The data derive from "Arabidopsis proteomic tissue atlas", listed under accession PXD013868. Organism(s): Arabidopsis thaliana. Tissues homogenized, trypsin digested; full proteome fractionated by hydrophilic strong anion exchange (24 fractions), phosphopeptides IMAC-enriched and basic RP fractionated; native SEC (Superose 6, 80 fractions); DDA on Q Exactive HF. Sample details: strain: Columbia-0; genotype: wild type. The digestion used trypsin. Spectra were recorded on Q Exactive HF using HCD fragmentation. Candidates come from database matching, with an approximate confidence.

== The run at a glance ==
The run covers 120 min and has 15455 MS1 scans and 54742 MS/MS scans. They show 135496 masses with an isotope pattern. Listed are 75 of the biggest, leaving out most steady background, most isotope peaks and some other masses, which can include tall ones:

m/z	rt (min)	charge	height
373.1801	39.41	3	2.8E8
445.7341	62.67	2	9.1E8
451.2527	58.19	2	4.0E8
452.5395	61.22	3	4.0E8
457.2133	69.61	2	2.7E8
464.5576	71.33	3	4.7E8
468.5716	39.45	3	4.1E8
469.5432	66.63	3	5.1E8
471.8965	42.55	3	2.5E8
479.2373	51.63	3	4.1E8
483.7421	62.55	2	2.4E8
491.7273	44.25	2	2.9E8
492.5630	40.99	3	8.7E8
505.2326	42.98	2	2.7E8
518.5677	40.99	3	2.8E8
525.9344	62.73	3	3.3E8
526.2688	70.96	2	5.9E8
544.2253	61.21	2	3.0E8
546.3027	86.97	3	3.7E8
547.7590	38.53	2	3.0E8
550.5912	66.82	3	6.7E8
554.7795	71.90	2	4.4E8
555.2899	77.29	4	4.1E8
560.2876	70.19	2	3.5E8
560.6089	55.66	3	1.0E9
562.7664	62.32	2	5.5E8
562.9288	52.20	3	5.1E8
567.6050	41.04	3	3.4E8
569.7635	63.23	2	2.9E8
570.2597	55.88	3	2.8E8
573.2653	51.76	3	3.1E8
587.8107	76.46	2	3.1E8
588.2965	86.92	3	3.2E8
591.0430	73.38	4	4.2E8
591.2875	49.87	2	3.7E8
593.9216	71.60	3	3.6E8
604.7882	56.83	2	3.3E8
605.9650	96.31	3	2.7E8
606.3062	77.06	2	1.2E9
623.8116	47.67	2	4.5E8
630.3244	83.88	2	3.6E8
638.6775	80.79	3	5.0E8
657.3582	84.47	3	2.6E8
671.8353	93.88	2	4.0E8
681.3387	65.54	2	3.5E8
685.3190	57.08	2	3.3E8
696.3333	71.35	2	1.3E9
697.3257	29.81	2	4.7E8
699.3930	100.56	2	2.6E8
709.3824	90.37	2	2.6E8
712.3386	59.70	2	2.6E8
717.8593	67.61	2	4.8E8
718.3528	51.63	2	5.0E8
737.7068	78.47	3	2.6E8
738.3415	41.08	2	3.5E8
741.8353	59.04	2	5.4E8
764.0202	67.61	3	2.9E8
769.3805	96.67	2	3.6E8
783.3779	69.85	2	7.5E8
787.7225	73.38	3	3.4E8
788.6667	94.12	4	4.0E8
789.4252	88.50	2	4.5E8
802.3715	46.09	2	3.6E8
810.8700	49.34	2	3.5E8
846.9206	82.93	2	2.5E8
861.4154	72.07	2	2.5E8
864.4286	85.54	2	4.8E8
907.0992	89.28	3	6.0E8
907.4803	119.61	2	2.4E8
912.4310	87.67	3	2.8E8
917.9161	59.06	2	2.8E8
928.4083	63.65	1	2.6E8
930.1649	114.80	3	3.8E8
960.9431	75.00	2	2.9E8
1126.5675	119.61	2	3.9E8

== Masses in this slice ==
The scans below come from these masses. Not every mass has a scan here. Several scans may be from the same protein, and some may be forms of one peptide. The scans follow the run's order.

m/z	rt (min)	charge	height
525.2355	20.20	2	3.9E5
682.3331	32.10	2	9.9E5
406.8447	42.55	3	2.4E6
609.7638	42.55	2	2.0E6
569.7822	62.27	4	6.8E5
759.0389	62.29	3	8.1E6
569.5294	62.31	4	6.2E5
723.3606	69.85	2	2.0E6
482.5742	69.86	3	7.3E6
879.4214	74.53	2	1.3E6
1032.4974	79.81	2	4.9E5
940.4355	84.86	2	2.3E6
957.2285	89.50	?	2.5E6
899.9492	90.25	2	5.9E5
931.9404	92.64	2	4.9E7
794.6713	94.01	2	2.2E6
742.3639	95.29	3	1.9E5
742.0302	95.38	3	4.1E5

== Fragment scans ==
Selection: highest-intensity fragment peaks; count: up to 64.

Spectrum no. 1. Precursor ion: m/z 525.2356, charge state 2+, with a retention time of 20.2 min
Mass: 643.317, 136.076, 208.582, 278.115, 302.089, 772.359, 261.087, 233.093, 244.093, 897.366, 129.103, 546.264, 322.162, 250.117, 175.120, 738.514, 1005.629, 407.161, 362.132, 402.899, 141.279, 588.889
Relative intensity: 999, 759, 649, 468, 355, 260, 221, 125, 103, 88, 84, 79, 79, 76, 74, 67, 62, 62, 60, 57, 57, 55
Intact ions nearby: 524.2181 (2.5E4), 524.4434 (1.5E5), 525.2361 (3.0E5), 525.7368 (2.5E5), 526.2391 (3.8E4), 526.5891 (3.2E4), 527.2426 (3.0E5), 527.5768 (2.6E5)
Putative peptide: YNEPQQDR
Probability: 98%
Protein: Aconitate hydratase 3, mitochondrial (ACO3, Q9SIB9)
Assigned peaks: 136.076 (immonium Y), 175.120 (y1), 244.093 (NE internal), 250.117 (a2), 261.087 (b2-NH3), 278.115 (b2), 322.162 (y5^2), 407.161 (b3), 546.264 (y4), 643.317 (y5), 772.359 (y6)

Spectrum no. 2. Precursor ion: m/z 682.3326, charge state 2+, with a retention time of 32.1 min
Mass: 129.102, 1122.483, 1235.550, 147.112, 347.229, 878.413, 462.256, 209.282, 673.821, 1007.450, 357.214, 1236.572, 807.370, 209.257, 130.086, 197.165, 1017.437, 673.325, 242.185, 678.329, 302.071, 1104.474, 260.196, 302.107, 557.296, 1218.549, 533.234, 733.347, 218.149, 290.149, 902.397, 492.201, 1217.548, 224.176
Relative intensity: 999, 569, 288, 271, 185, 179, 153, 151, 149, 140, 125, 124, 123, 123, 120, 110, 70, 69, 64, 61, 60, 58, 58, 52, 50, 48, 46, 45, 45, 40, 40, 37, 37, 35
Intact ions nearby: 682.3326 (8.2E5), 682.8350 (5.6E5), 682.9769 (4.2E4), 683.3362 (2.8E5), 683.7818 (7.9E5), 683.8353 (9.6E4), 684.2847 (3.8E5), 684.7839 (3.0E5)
Putative peptide: KIDEAETDDSLK
Probability: 99%
Protein: Protein TORNADO 1 (TRN1, Q9FJ57)
Assigned peaks: 129.102 (y1-H2O), 130.086 (y1-NH3), 147.112 (y1), 224.176 (b2-H2O), 242.185 (b2), 260.196 (y2), 347.229 (y3), 357.214 (b3), 462.256 (y4), 557.296 (b5), 673.325 (precursor-H2O^2), 673.821 (precursor-NH3^2), 678.329 (y6), 807.370 (y7), 878.413 (y8), 902.397 (b8), 1007.450 (y9), 1017.437 (b9), 1104.474 (b10), 1122.483 (y10), 1217.548 (b11), 1218.549 (y11-NH3), 1235.550 (y11)

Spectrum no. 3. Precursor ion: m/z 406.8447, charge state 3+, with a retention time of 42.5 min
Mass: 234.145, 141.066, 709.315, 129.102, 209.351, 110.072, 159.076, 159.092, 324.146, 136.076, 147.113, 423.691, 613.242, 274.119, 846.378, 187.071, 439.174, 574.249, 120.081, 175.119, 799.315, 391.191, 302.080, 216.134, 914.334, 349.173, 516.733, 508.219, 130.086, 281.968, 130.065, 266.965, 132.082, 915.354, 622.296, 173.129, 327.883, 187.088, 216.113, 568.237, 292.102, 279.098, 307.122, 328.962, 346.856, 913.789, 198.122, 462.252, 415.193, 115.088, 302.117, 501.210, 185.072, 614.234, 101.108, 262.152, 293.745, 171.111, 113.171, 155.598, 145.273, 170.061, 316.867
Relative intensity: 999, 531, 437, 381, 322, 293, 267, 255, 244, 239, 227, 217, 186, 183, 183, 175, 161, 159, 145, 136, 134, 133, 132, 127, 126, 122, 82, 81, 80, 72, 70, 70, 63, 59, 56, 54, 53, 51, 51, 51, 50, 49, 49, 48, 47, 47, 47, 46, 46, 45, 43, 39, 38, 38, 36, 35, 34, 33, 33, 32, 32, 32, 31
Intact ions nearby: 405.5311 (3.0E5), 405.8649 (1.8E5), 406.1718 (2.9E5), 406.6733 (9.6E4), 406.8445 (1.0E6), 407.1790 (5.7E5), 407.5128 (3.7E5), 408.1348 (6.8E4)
Putative peptide: ADWHSC(cam)LDSK
Probability: 99%
Protein: Aconitate hydratase 3, mitochondrial (ACO3, Q9SIB9)
Assigned peaks: 101.108 (immonium K), 110.072 (immonium H), 129.102 (y1-H2O), 130.086 (y1-NH3), 147.113 (y1), 159.076 (a2), 159.092 (immonium W), 187.071 (b2), 216.134 (y2-H2O), 234.145 (y2), 324.146 (WH internal), 349.173 (y3), 423.691 (y7^2), 439.174 (DWH internal), 462.252 (y4), 508.219 (y8-NH3^2), 516.733 (y8^2), 574.249 (y9^2), 622.296 (y5), 709.315 (y6), 846.378 (y7)

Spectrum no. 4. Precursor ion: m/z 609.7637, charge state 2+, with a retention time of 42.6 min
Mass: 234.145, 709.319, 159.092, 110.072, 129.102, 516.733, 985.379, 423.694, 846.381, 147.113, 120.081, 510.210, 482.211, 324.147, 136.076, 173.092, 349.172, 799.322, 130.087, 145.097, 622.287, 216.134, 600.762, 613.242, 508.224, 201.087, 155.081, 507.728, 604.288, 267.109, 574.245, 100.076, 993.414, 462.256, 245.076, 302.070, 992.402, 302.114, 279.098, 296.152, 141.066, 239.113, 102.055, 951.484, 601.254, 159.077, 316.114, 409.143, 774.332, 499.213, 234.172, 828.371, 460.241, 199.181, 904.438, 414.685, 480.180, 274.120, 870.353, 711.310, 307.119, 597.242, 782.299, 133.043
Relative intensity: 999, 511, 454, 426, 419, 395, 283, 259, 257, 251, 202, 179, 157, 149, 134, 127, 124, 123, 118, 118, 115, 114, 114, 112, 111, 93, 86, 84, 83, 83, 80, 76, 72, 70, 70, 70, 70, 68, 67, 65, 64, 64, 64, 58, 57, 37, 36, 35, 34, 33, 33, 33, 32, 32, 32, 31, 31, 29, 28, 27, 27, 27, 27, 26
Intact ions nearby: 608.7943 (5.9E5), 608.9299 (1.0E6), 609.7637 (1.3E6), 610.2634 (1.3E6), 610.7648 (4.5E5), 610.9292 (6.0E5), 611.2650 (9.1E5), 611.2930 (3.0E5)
Same neutral mass as scan 3, at another charge and at about the same time. Recurring here: scan 3's y3, y4, y5, y6, y7, y7^2, y8^2 and y9^2.
Putative peptide: ADWHSC(cam)LDSK
Probability: 99%
Protein: Aconitate hydratase 3, mitochondrial (ACO3, Q9SIB9)
Assigned peaks: 110.072 (immonium H), 129.102 (y1-H2O), 130.087 (y1-NH3), 133.043 (immonium C(cam)), 147.113 (y1), 159.077 (a2), 159.092 (immonium W), 216.134 (y2-H2O), 234.145 (y2), 274.120 (C(cam)L internal), 296.152 (WH-CO internal), 302.114 (DW internal), 324.147 (WH internal), 349.172 (y3), 414.685 (y7-H2O^2), 423.694 (y7^2), 462.256 (y4), 507.728 (y8-H2O^2), 508.224 (y8-NH3^2), 510.210 (b4), 516.733 (y8^2), 574.245 (y9^2), 597.242 (b5), 600.762 (precursor-H2O^2), 601.254 (precursor-NH3^2), 622.287 (y5), 709.319 (y6), 828.371 (y7-H2O), 846.381 (y7), 870.353 (b7), 985.379 (b8)

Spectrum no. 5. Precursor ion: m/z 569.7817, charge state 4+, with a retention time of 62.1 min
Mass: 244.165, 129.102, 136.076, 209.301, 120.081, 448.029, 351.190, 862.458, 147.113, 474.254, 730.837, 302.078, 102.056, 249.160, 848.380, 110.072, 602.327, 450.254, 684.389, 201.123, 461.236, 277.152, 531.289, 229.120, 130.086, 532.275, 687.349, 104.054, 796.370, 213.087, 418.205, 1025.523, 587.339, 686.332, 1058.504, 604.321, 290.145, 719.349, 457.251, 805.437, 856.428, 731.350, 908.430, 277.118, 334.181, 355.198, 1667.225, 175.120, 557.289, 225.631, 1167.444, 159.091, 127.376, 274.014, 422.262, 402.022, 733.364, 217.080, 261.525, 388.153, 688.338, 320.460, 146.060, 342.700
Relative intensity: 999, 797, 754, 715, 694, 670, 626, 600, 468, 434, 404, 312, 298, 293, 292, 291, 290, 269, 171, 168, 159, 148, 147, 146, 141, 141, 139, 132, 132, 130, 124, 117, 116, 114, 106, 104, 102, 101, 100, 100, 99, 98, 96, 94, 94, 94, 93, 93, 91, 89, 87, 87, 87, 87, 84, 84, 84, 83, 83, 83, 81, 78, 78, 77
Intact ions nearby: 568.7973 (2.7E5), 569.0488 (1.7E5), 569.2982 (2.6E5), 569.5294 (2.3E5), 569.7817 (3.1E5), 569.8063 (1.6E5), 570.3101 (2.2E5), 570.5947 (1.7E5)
Putative peptide: KIDEAETDDSLKDMPLTEPK isolated at M+1
Probability: 90%
Protein: Protein TORNADO 1 (TRN1, Q9FJ57)
Assigned peaks: 102.056 (immonium E), 104.054 (immonium M), 129.102 (y1-H2O), 130.086 (y1-NH3), 147.113 (y1), 229.120 (y4-NH3^2), 244.165 (y2), 334.181 (y6-NH3^2), 342.700 (y6^2), 355.198 (y3-H2O), 474.254 (y4), 557.289 (b5), 587.339 (y5), 684.389 (y6), 686.332 (b6), 687.349 (y12^2), 730.837 (b13^2), 796.370 (b14^2)

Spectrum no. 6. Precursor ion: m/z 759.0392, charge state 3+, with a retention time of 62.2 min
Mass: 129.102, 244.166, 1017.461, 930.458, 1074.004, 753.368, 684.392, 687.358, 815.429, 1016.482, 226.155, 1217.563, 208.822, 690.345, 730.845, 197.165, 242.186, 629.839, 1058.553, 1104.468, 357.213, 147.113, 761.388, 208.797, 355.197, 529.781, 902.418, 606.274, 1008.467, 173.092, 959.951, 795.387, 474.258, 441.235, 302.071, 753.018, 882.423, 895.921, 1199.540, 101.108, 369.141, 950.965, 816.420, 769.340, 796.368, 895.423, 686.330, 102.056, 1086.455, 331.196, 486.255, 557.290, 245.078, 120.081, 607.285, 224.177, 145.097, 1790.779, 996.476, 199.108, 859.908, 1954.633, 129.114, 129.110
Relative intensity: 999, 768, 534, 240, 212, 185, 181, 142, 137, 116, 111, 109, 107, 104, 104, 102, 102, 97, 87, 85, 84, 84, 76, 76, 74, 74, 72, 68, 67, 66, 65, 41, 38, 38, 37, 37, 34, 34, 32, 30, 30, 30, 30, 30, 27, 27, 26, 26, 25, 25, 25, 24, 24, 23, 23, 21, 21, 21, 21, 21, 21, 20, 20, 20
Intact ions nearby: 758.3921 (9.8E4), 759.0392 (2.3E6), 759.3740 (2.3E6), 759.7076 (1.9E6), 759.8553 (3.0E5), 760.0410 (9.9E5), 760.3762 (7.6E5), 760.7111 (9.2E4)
Compared with scan 2, the neutral mass is about 911.45 Da heavier. The peaks in common include that scan's b2, b3, b5, b8, b10, b11 and y1.
Putative peptide: KIDEAETDDSLKDMPLTEPK
Probability: 99%
Protein: Protein TORNADO 1 (TRN1, Q9FJ57)
Assigned peaks: 101.108 (a1), 102.056 (immonium E), 129.102 (y1-H2O), 147.113 (y1), 224.177 (b2-H2O), 226.155 (y2-H2O), 242.186 (b2), 244.166 (y2), 245.078 (DE internal), 355.197 (y3-H2O), 357.213 (b3), 441.235 (PLTE internal), 474.258 (y4), 486.255 (b4), 529.781 (y9^2), 557.290 (b5), 629.839 (y11^2), 684.392 (y6), 686.330 (b6), 687.358 (y12^2), 730.845 (b13^2), 753.368 (precursor-NH3^3), 795.387 (y14^2), 796.368 (b14^2), 815.429 (y7), 859.908 (y15^2), 895.423 (y16^2), 895.921 (y16^2 13C), 902.418 (b8), 930.458 (y8), 959.951 (y17^2), 1008.467 (y18-H2O^2), 1016.482 (b18^2), 1017.461 (y18^2), 1058.553 (y9), 1074.004 (y19^2), 1086.455 (b10-H2O), 1104.468 (b10), 1199.540 (b11-H2O), 1217.563 (b11)

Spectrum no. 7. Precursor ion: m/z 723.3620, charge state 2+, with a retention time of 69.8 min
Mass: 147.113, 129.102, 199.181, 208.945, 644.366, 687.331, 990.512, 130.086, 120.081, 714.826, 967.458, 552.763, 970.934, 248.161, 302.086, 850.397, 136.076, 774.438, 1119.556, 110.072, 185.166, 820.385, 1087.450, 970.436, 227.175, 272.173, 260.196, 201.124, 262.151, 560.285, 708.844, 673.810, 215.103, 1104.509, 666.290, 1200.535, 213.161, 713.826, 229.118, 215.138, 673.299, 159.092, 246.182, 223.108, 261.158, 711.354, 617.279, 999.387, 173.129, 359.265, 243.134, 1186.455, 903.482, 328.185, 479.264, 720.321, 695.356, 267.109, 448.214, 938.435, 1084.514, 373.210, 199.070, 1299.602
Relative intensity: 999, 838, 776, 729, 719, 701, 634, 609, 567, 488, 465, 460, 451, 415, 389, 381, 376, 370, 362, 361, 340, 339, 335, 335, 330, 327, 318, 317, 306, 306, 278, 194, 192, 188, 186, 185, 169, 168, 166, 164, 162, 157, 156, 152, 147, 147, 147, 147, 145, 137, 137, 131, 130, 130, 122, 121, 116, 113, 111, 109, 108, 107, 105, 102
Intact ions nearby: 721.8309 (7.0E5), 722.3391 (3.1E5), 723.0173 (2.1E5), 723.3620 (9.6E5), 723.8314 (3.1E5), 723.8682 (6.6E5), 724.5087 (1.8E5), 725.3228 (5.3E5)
Putative peptide: VLEHFDAC(cam)DLVK
Probability: 90%
Protein: Protein TORNADO 1 (TRN1, Q9FJ57)
Assigned peaks: 110.072 (immonium H), 120.081 (immonium F), 129.102 (y1-H2O), 130.086 (y1-NH3), 147.113 (y1), 185.166 (a2), 213.161 (b2), 246.182 (y2), 328.185 (DLV internal), 359.265 (y3), 479.264 (b4), 552.763 (y9^2), 617.279 (y10^2), 820.385 (y7), 967.458 (y8), 1087.450 (b9), 1104.509 (y9), 1200.535 (b10), 1299.602 (b11)

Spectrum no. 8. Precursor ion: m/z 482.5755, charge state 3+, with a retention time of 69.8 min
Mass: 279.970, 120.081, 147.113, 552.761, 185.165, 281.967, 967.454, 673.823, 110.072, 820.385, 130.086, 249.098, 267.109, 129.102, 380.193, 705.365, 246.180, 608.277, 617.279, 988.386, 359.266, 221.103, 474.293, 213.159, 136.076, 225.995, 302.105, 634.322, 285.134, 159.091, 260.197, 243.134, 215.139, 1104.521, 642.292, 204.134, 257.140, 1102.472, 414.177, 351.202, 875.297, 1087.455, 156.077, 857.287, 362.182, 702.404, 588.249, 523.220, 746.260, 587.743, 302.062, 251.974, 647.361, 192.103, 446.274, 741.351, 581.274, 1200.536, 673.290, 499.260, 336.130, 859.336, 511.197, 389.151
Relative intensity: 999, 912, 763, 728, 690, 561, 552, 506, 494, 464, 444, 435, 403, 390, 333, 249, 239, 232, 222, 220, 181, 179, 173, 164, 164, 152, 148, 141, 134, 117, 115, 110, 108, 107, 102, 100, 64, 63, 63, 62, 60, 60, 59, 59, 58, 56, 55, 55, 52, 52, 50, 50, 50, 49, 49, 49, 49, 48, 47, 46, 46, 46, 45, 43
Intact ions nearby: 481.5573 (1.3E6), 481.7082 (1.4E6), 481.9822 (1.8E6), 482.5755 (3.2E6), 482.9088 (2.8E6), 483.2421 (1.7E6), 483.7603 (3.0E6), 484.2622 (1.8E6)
The same neutral mass as scan 7, in a different charge state and at about the same time. Shared peaks include that scan's y1, y2, y3, y7, y8, y9, y9^2 and y10^2.
Putative peptide: VLEHFDAC(cam)DLVK
Probability: 99%
Protein: Protein TORNADO 1 (TRN1, Q9FJ57)
Assigned peaks: 110.072 (immonium H), 120.081 (immonium F), 129.102 (y1-H2O), 130.086 (y1-NH3), 147.113 (y1), 185.165 (a2), 213.159 (b2), 215.139 (LE-CO internal), 243.134 (LE internal), 246.180 (y2), 249.098 (EH-H2O internal), 257.140 (HF-CO internal), 267.109 (EH internal), 285.134 (HF internal), 359.266 (y3), 362.182 (b6-H2O^2), 380.193 (LEH internal), 389.151 (C(cam)DL internal), 414.177 (EHF internal), 474.293 (y4), 552.761 (y9^2), 608.277 (y10-H2O^2), 617.279 (y10^2), 634.322 (y5), 673.823 (y11^2), 705.365 (y6), 741.351 (b6), 820.385 (y7), 967.454 (y8), 1087.455 (b9), 1104.521 (y9), 1200.536 (b10)

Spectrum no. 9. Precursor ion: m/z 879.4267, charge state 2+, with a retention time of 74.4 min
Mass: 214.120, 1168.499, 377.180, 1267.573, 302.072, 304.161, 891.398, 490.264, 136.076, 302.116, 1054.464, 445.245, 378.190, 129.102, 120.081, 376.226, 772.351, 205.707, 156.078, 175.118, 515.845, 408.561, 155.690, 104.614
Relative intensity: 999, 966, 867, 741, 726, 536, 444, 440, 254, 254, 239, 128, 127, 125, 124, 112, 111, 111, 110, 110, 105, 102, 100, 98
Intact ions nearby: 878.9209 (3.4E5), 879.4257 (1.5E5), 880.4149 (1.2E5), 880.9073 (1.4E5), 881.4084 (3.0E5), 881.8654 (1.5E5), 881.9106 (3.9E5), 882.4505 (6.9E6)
Putative peptide: VNYLVNYNVQMDER isolated at M+1
Probability: 99%
Protein: Protein TORNADO 1 (TRN1, Q9FJ57)
Assigned peaks: 136.076 (immonium Y), 175.118 (y1), 214.120 (b2), 304.161 (y2), 377.180 (b3), 490.264 (b4), 772.351 (y12^2), 891.398 (y7), 1054.464 (y8), 1168.499 (y9), 1267.573 (y10)

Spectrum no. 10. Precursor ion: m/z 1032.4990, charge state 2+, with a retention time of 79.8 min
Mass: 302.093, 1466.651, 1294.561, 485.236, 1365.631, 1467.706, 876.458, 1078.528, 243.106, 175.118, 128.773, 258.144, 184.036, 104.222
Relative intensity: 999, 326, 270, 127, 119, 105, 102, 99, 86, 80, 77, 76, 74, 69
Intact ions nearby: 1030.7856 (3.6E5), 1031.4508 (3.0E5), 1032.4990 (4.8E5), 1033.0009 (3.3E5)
Putative peptide: LNQELTASESDGPVSDVFR
Probability: 90%
Protein: Formin-like protein 20 (FH20, Q9FLQ7)
Assigned peaks: 175.118 (y1), 485.236 (b4), 876.458 (y8), 1078.528 (y10), 1365.631 (y13), 1466.651 (y14)

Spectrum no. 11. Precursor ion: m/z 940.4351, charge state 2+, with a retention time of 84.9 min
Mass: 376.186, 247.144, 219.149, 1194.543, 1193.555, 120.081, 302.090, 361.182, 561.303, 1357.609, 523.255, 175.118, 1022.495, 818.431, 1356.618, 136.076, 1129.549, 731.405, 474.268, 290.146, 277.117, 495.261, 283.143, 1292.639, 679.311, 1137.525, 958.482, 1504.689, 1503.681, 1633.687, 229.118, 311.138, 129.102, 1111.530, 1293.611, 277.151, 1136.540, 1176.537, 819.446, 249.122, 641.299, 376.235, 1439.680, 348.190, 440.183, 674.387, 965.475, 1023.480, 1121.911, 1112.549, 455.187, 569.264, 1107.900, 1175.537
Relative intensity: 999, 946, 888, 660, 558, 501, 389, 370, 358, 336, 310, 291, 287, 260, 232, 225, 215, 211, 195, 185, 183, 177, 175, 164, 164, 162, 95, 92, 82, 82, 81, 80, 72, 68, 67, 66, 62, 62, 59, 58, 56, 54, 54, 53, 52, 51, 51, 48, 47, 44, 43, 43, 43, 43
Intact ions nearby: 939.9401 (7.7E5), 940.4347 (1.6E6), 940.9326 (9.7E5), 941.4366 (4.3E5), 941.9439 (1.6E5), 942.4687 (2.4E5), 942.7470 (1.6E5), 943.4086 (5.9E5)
Putative peptide: FVEFYGN(deam)GM(ox)SGLSLADR
Probability: 75%
Other contenders: FVEFYGNGM(ox)SGLSLADR isolated at M+1, probability 20%
Protein: Aconitate hydratase 3, mitochondrial (ACO3, Q9SIB9)
Assigned peaks (top candidate): 120.081 (immonium F), 136.076 (immonium Y), 175.118 (y1), 219.149 (a2), 229.118 (VE internal), 247.144 (b2), 249.122 (EF-CO internal), 277.117 (EF internal), 283.143 (FY-CO internal), 290.146 (y2), 311.138 (FY internal), 348.190 (a3), 361.182 (y3), 376.186 (b3), 440.183 (EFY internal), 474.268 (y4), 495.261 (a4), 523.255 (b4), 561.303 (y5), 569.264 (y11^2), 674.387 (y6), 679.311 (y13^2), 731.405 (y7), 818.431 (y8), 965.475 (y9), 1022.495 (y10), 1137.525 (y11), 1176.537 (y12-H2O), 1194.543 (y12), 1293.611 (y13-CH4SO), 1357.609 (y13), 1504.689 (y14)

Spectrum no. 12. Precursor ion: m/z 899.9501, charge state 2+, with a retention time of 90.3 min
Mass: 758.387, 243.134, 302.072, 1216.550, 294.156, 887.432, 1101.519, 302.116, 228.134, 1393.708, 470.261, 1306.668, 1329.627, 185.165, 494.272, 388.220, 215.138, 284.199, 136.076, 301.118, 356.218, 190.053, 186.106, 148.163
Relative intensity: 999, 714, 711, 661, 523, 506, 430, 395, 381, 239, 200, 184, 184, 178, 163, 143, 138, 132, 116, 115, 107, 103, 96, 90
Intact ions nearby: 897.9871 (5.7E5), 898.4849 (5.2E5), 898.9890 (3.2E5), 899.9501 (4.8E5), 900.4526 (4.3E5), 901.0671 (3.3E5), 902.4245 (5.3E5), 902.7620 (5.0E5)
Putative peptide: LELNLDDVEPC(cam)ISGPK
Probability: 99%
Protein: Aconitate hydratase 3, mitochondrial (ACO3, Q9SIB9)
Assigned peaks: 215.138 (a2), 228.134 (LN internal), 243.134 (b2), 356.218 (b3), 388.220 (y4), 470.261 (b4), 758.387 (y7), 887.432 (y8), 1101.519 (y10), 1216.550 (y11), 1329.627 (y12)

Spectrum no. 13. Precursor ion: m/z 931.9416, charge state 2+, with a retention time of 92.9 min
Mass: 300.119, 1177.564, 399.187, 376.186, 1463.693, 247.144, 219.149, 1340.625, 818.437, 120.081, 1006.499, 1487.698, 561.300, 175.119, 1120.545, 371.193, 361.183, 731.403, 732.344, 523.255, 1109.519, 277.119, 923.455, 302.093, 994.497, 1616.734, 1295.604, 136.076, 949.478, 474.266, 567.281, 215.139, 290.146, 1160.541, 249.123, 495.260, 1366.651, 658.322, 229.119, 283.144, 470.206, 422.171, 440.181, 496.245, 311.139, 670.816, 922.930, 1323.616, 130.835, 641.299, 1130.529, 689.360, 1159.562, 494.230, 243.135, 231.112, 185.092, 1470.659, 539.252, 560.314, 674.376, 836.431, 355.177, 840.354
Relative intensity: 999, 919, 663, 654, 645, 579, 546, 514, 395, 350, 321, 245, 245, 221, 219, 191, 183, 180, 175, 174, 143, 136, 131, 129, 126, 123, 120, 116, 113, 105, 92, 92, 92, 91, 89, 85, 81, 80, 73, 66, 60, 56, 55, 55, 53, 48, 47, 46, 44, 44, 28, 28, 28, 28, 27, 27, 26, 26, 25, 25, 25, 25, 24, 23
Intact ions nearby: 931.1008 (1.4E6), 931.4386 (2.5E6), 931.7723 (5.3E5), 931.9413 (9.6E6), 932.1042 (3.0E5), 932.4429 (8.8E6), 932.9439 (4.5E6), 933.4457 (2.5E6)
Putative peptide: FVEFYGNGMSGLSLADR
Probability: 99%
Protein: Aconitate hydratase 3, mitochondrial (ACO3, Q9SIB9)
Assigned peaks: 120.081 (immonium F), 136.076 (immonium Y), 175.119 (y1), 219.149 (a2), 229.119 (VE internal), 247.144 (b2), 249.123 (EF-CO internal), 277.119 (EF internal), 283.144 (FY-CO internal), 290.146 (y2), 311.139 (FY internal), 361.183 (y3), 376.186 (b3), 422.171 (EFY-H2O internal), 440.181 (EFY internal), 474.266 (y4), 495.260 (a4), 523.255 (b4), 539.252 (VEFY internal), 561.300 (y5), 670.816 (y13^2), 731.403 (y7), 818.437 (y8), 840.354 (b7-NH3), 922.930 (precursor-H2O^2), 949.478 (y9), 1006.499 (y10), 1120.545 (y11), 1159.562 (y12-H2O), 1160.541 (y12-NH3), 1177.564 (y12), 1340.625 (y13), 1470.659 (y14-NH3), 1487.698 (y14), 1616.734 (y15)

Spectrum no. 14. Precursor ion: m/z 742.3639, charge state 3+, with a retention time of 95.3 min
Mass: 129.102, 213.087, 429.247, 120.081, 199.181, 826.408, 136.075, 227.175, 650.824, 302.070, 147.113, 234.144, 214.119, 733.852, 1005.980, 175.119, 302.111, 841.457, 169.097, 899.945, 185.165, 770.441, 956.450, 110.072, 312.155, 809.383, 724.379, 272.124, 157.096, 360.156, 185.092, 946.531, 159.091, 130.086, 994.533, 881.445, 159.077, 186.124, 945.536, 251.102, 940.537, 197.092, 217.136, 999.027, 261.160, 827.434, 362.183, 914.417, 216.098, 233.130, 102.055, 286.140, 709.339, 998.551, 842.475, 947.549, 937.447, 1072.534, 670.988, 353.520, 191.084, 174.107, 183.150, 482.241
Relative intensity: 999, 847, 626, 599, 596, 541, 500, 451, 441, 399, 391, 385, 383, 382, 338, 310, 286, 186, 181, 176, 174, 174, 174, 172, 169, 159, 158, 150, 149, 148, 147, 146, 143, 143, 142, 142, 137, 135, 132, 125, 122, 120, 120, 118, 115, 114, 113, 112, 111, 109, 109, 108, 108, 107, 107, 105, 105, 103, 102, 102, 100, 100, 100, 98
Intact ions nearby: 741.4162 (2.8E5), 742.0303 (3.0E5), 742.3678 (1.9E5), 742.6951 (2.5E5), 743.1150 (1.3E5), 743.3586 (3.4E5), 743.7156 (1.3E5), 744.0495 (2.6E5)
Putative peptide: VNPDFPYM(ox)LHLGIQSFDSK isolated at M+1
Probability: 90%
Protein: 3-deoxy-manno-octulosonate cytidylyltransferase, mitochondrial (KDSB, Q9C920)
Assigned peaks: 110.072 (immonium H), 120.081 (immonium F), 129.102 (y1-H2O), 130.086 (y1-NH3), 136.075 (immonium Y), 147.113 (y1), 186.124 (a2), 197.092 (b2-NH3), 214.119 (b2), 234.144 (y2), 360.156 (PDF internal), 670.988 (y17^3), 826.408 (y14^2), 881.445 (y8), 899.945 (y15^2), 994.533 (y9), 1005.980 (y17^2)

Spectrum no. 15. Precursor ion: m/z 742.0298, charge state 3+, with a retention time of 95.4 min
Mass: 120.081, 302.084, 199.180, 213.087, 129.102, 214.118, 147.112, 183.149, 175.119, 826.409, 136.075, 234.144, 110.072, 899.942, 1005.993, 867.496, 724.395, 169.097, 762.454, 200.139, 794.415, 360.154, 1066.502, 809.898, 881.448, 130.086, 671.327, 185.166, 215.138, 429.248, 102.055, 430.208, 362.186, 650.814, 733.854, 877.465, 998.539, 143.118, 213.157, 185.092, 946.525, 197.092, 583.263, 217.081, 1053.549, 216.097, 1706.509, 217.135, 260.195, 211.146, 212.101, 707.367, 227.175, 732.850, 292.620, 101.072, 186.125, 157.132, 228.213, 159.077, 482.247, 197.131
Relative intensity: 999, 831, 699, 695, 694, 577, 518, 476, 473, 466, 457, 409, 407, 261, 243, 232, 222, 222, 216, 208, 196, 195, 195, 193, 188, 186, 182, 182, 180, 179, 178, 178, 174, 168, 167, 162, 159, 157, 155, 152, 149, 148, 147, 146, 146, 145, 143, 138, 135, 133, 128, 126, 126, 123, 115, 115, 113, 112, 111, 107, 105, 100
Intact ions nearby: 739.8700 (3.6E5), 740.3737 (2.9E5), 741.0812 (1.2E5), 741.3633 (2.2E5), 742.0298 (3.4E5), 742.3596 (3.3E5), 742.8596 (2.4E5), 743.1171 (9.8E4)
Putative peptide: VNPDFPYM(ox)LHLGIQSFDSK
Probability: 90%
Protein: 3-deoxy-manno-octulosonate cytidylyltransferase, mitochondrial (KDSB, Q9C920)
Assigned peaks: 101.072 (immonium Q), 110.072 (immonium H), 120.081 (immonium F), 129.102 (y1-H2O), 130.086 (y1-NH3), 136.075 (immonium Y), 147.112 (y1), 186.125 (a2), 197.092 (b2-NH3), 214.118 (b2), 234.144 (y2), 360.154 (PDF internal), 794.415 (y14-CH4SO^2), 826.409 (y14^2), 899.942 (y15^2)

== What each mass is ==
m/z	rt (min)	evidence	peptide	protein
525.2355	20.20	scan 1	YNEPQQDR	ACO3
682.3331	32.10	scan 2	KIDEAETDDSLK	TRN1
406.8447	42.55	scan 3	ADWHSC(cam)LDSK	ACO3
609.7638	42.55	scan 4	ADWHSC(cam)LDSK	ACO3
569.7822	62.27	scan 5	KIDEAETDDSLKDMPLTEPK isolated at M+1	TRN1
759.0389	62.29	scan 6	KIDEAETDDSLKDMPLTEPK	TRN1
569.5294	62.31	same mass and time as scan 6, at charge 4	KIDEAETDDSLKDMPLTEPK	TRN1
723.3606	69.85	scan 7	VLEHFDAC(cam)DLVK	TRN1
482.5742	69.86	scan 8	VLEHFDAC(cam)DLVK	TRN1
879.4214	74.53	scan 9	VNYLVNYNVQMDER isolated at M+1	TRN1
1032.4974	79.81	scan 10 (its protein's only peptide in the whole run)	LNQELTASESDGPVSDVFR	FH20 (rests on one peptide)
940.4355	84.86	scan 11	FVEFYGN(deam)GM(ox)SGLSLADR (uncertain)	ACO3
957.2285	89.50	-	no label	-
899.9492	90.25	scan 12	LELNLDDVEPC(cam)ISGPK	ACO3
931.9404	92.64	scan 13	FVEFYGNGMSGLSLADR	ACO3
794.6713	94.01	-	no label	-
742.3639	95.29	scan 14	VNPDFPYM(ox)LHLGIQSFDSK isolated at M+1	KDSB
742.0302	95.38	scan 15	VNPDFPYM(ox)LHLGIQSFDSK	KDSB

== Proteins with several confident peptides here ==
- Scans 1, 3, 4, 11, 12 and 13: 4 peptides of Aconitate hydratase 3, mitochondrial (ACO3, Q9SIB9). These scans cover residues 373-389, 442-449, 455-470 and 483-492 of its 990 residues.
- Scans 2, 5, 6, 7, 8 and 9: 4 peptides of Protein TORNADO 1 (TRN1, Q9FJ57). These scans cover residues 479-498, 843-854 and 1169-1182 of its 1380 residues.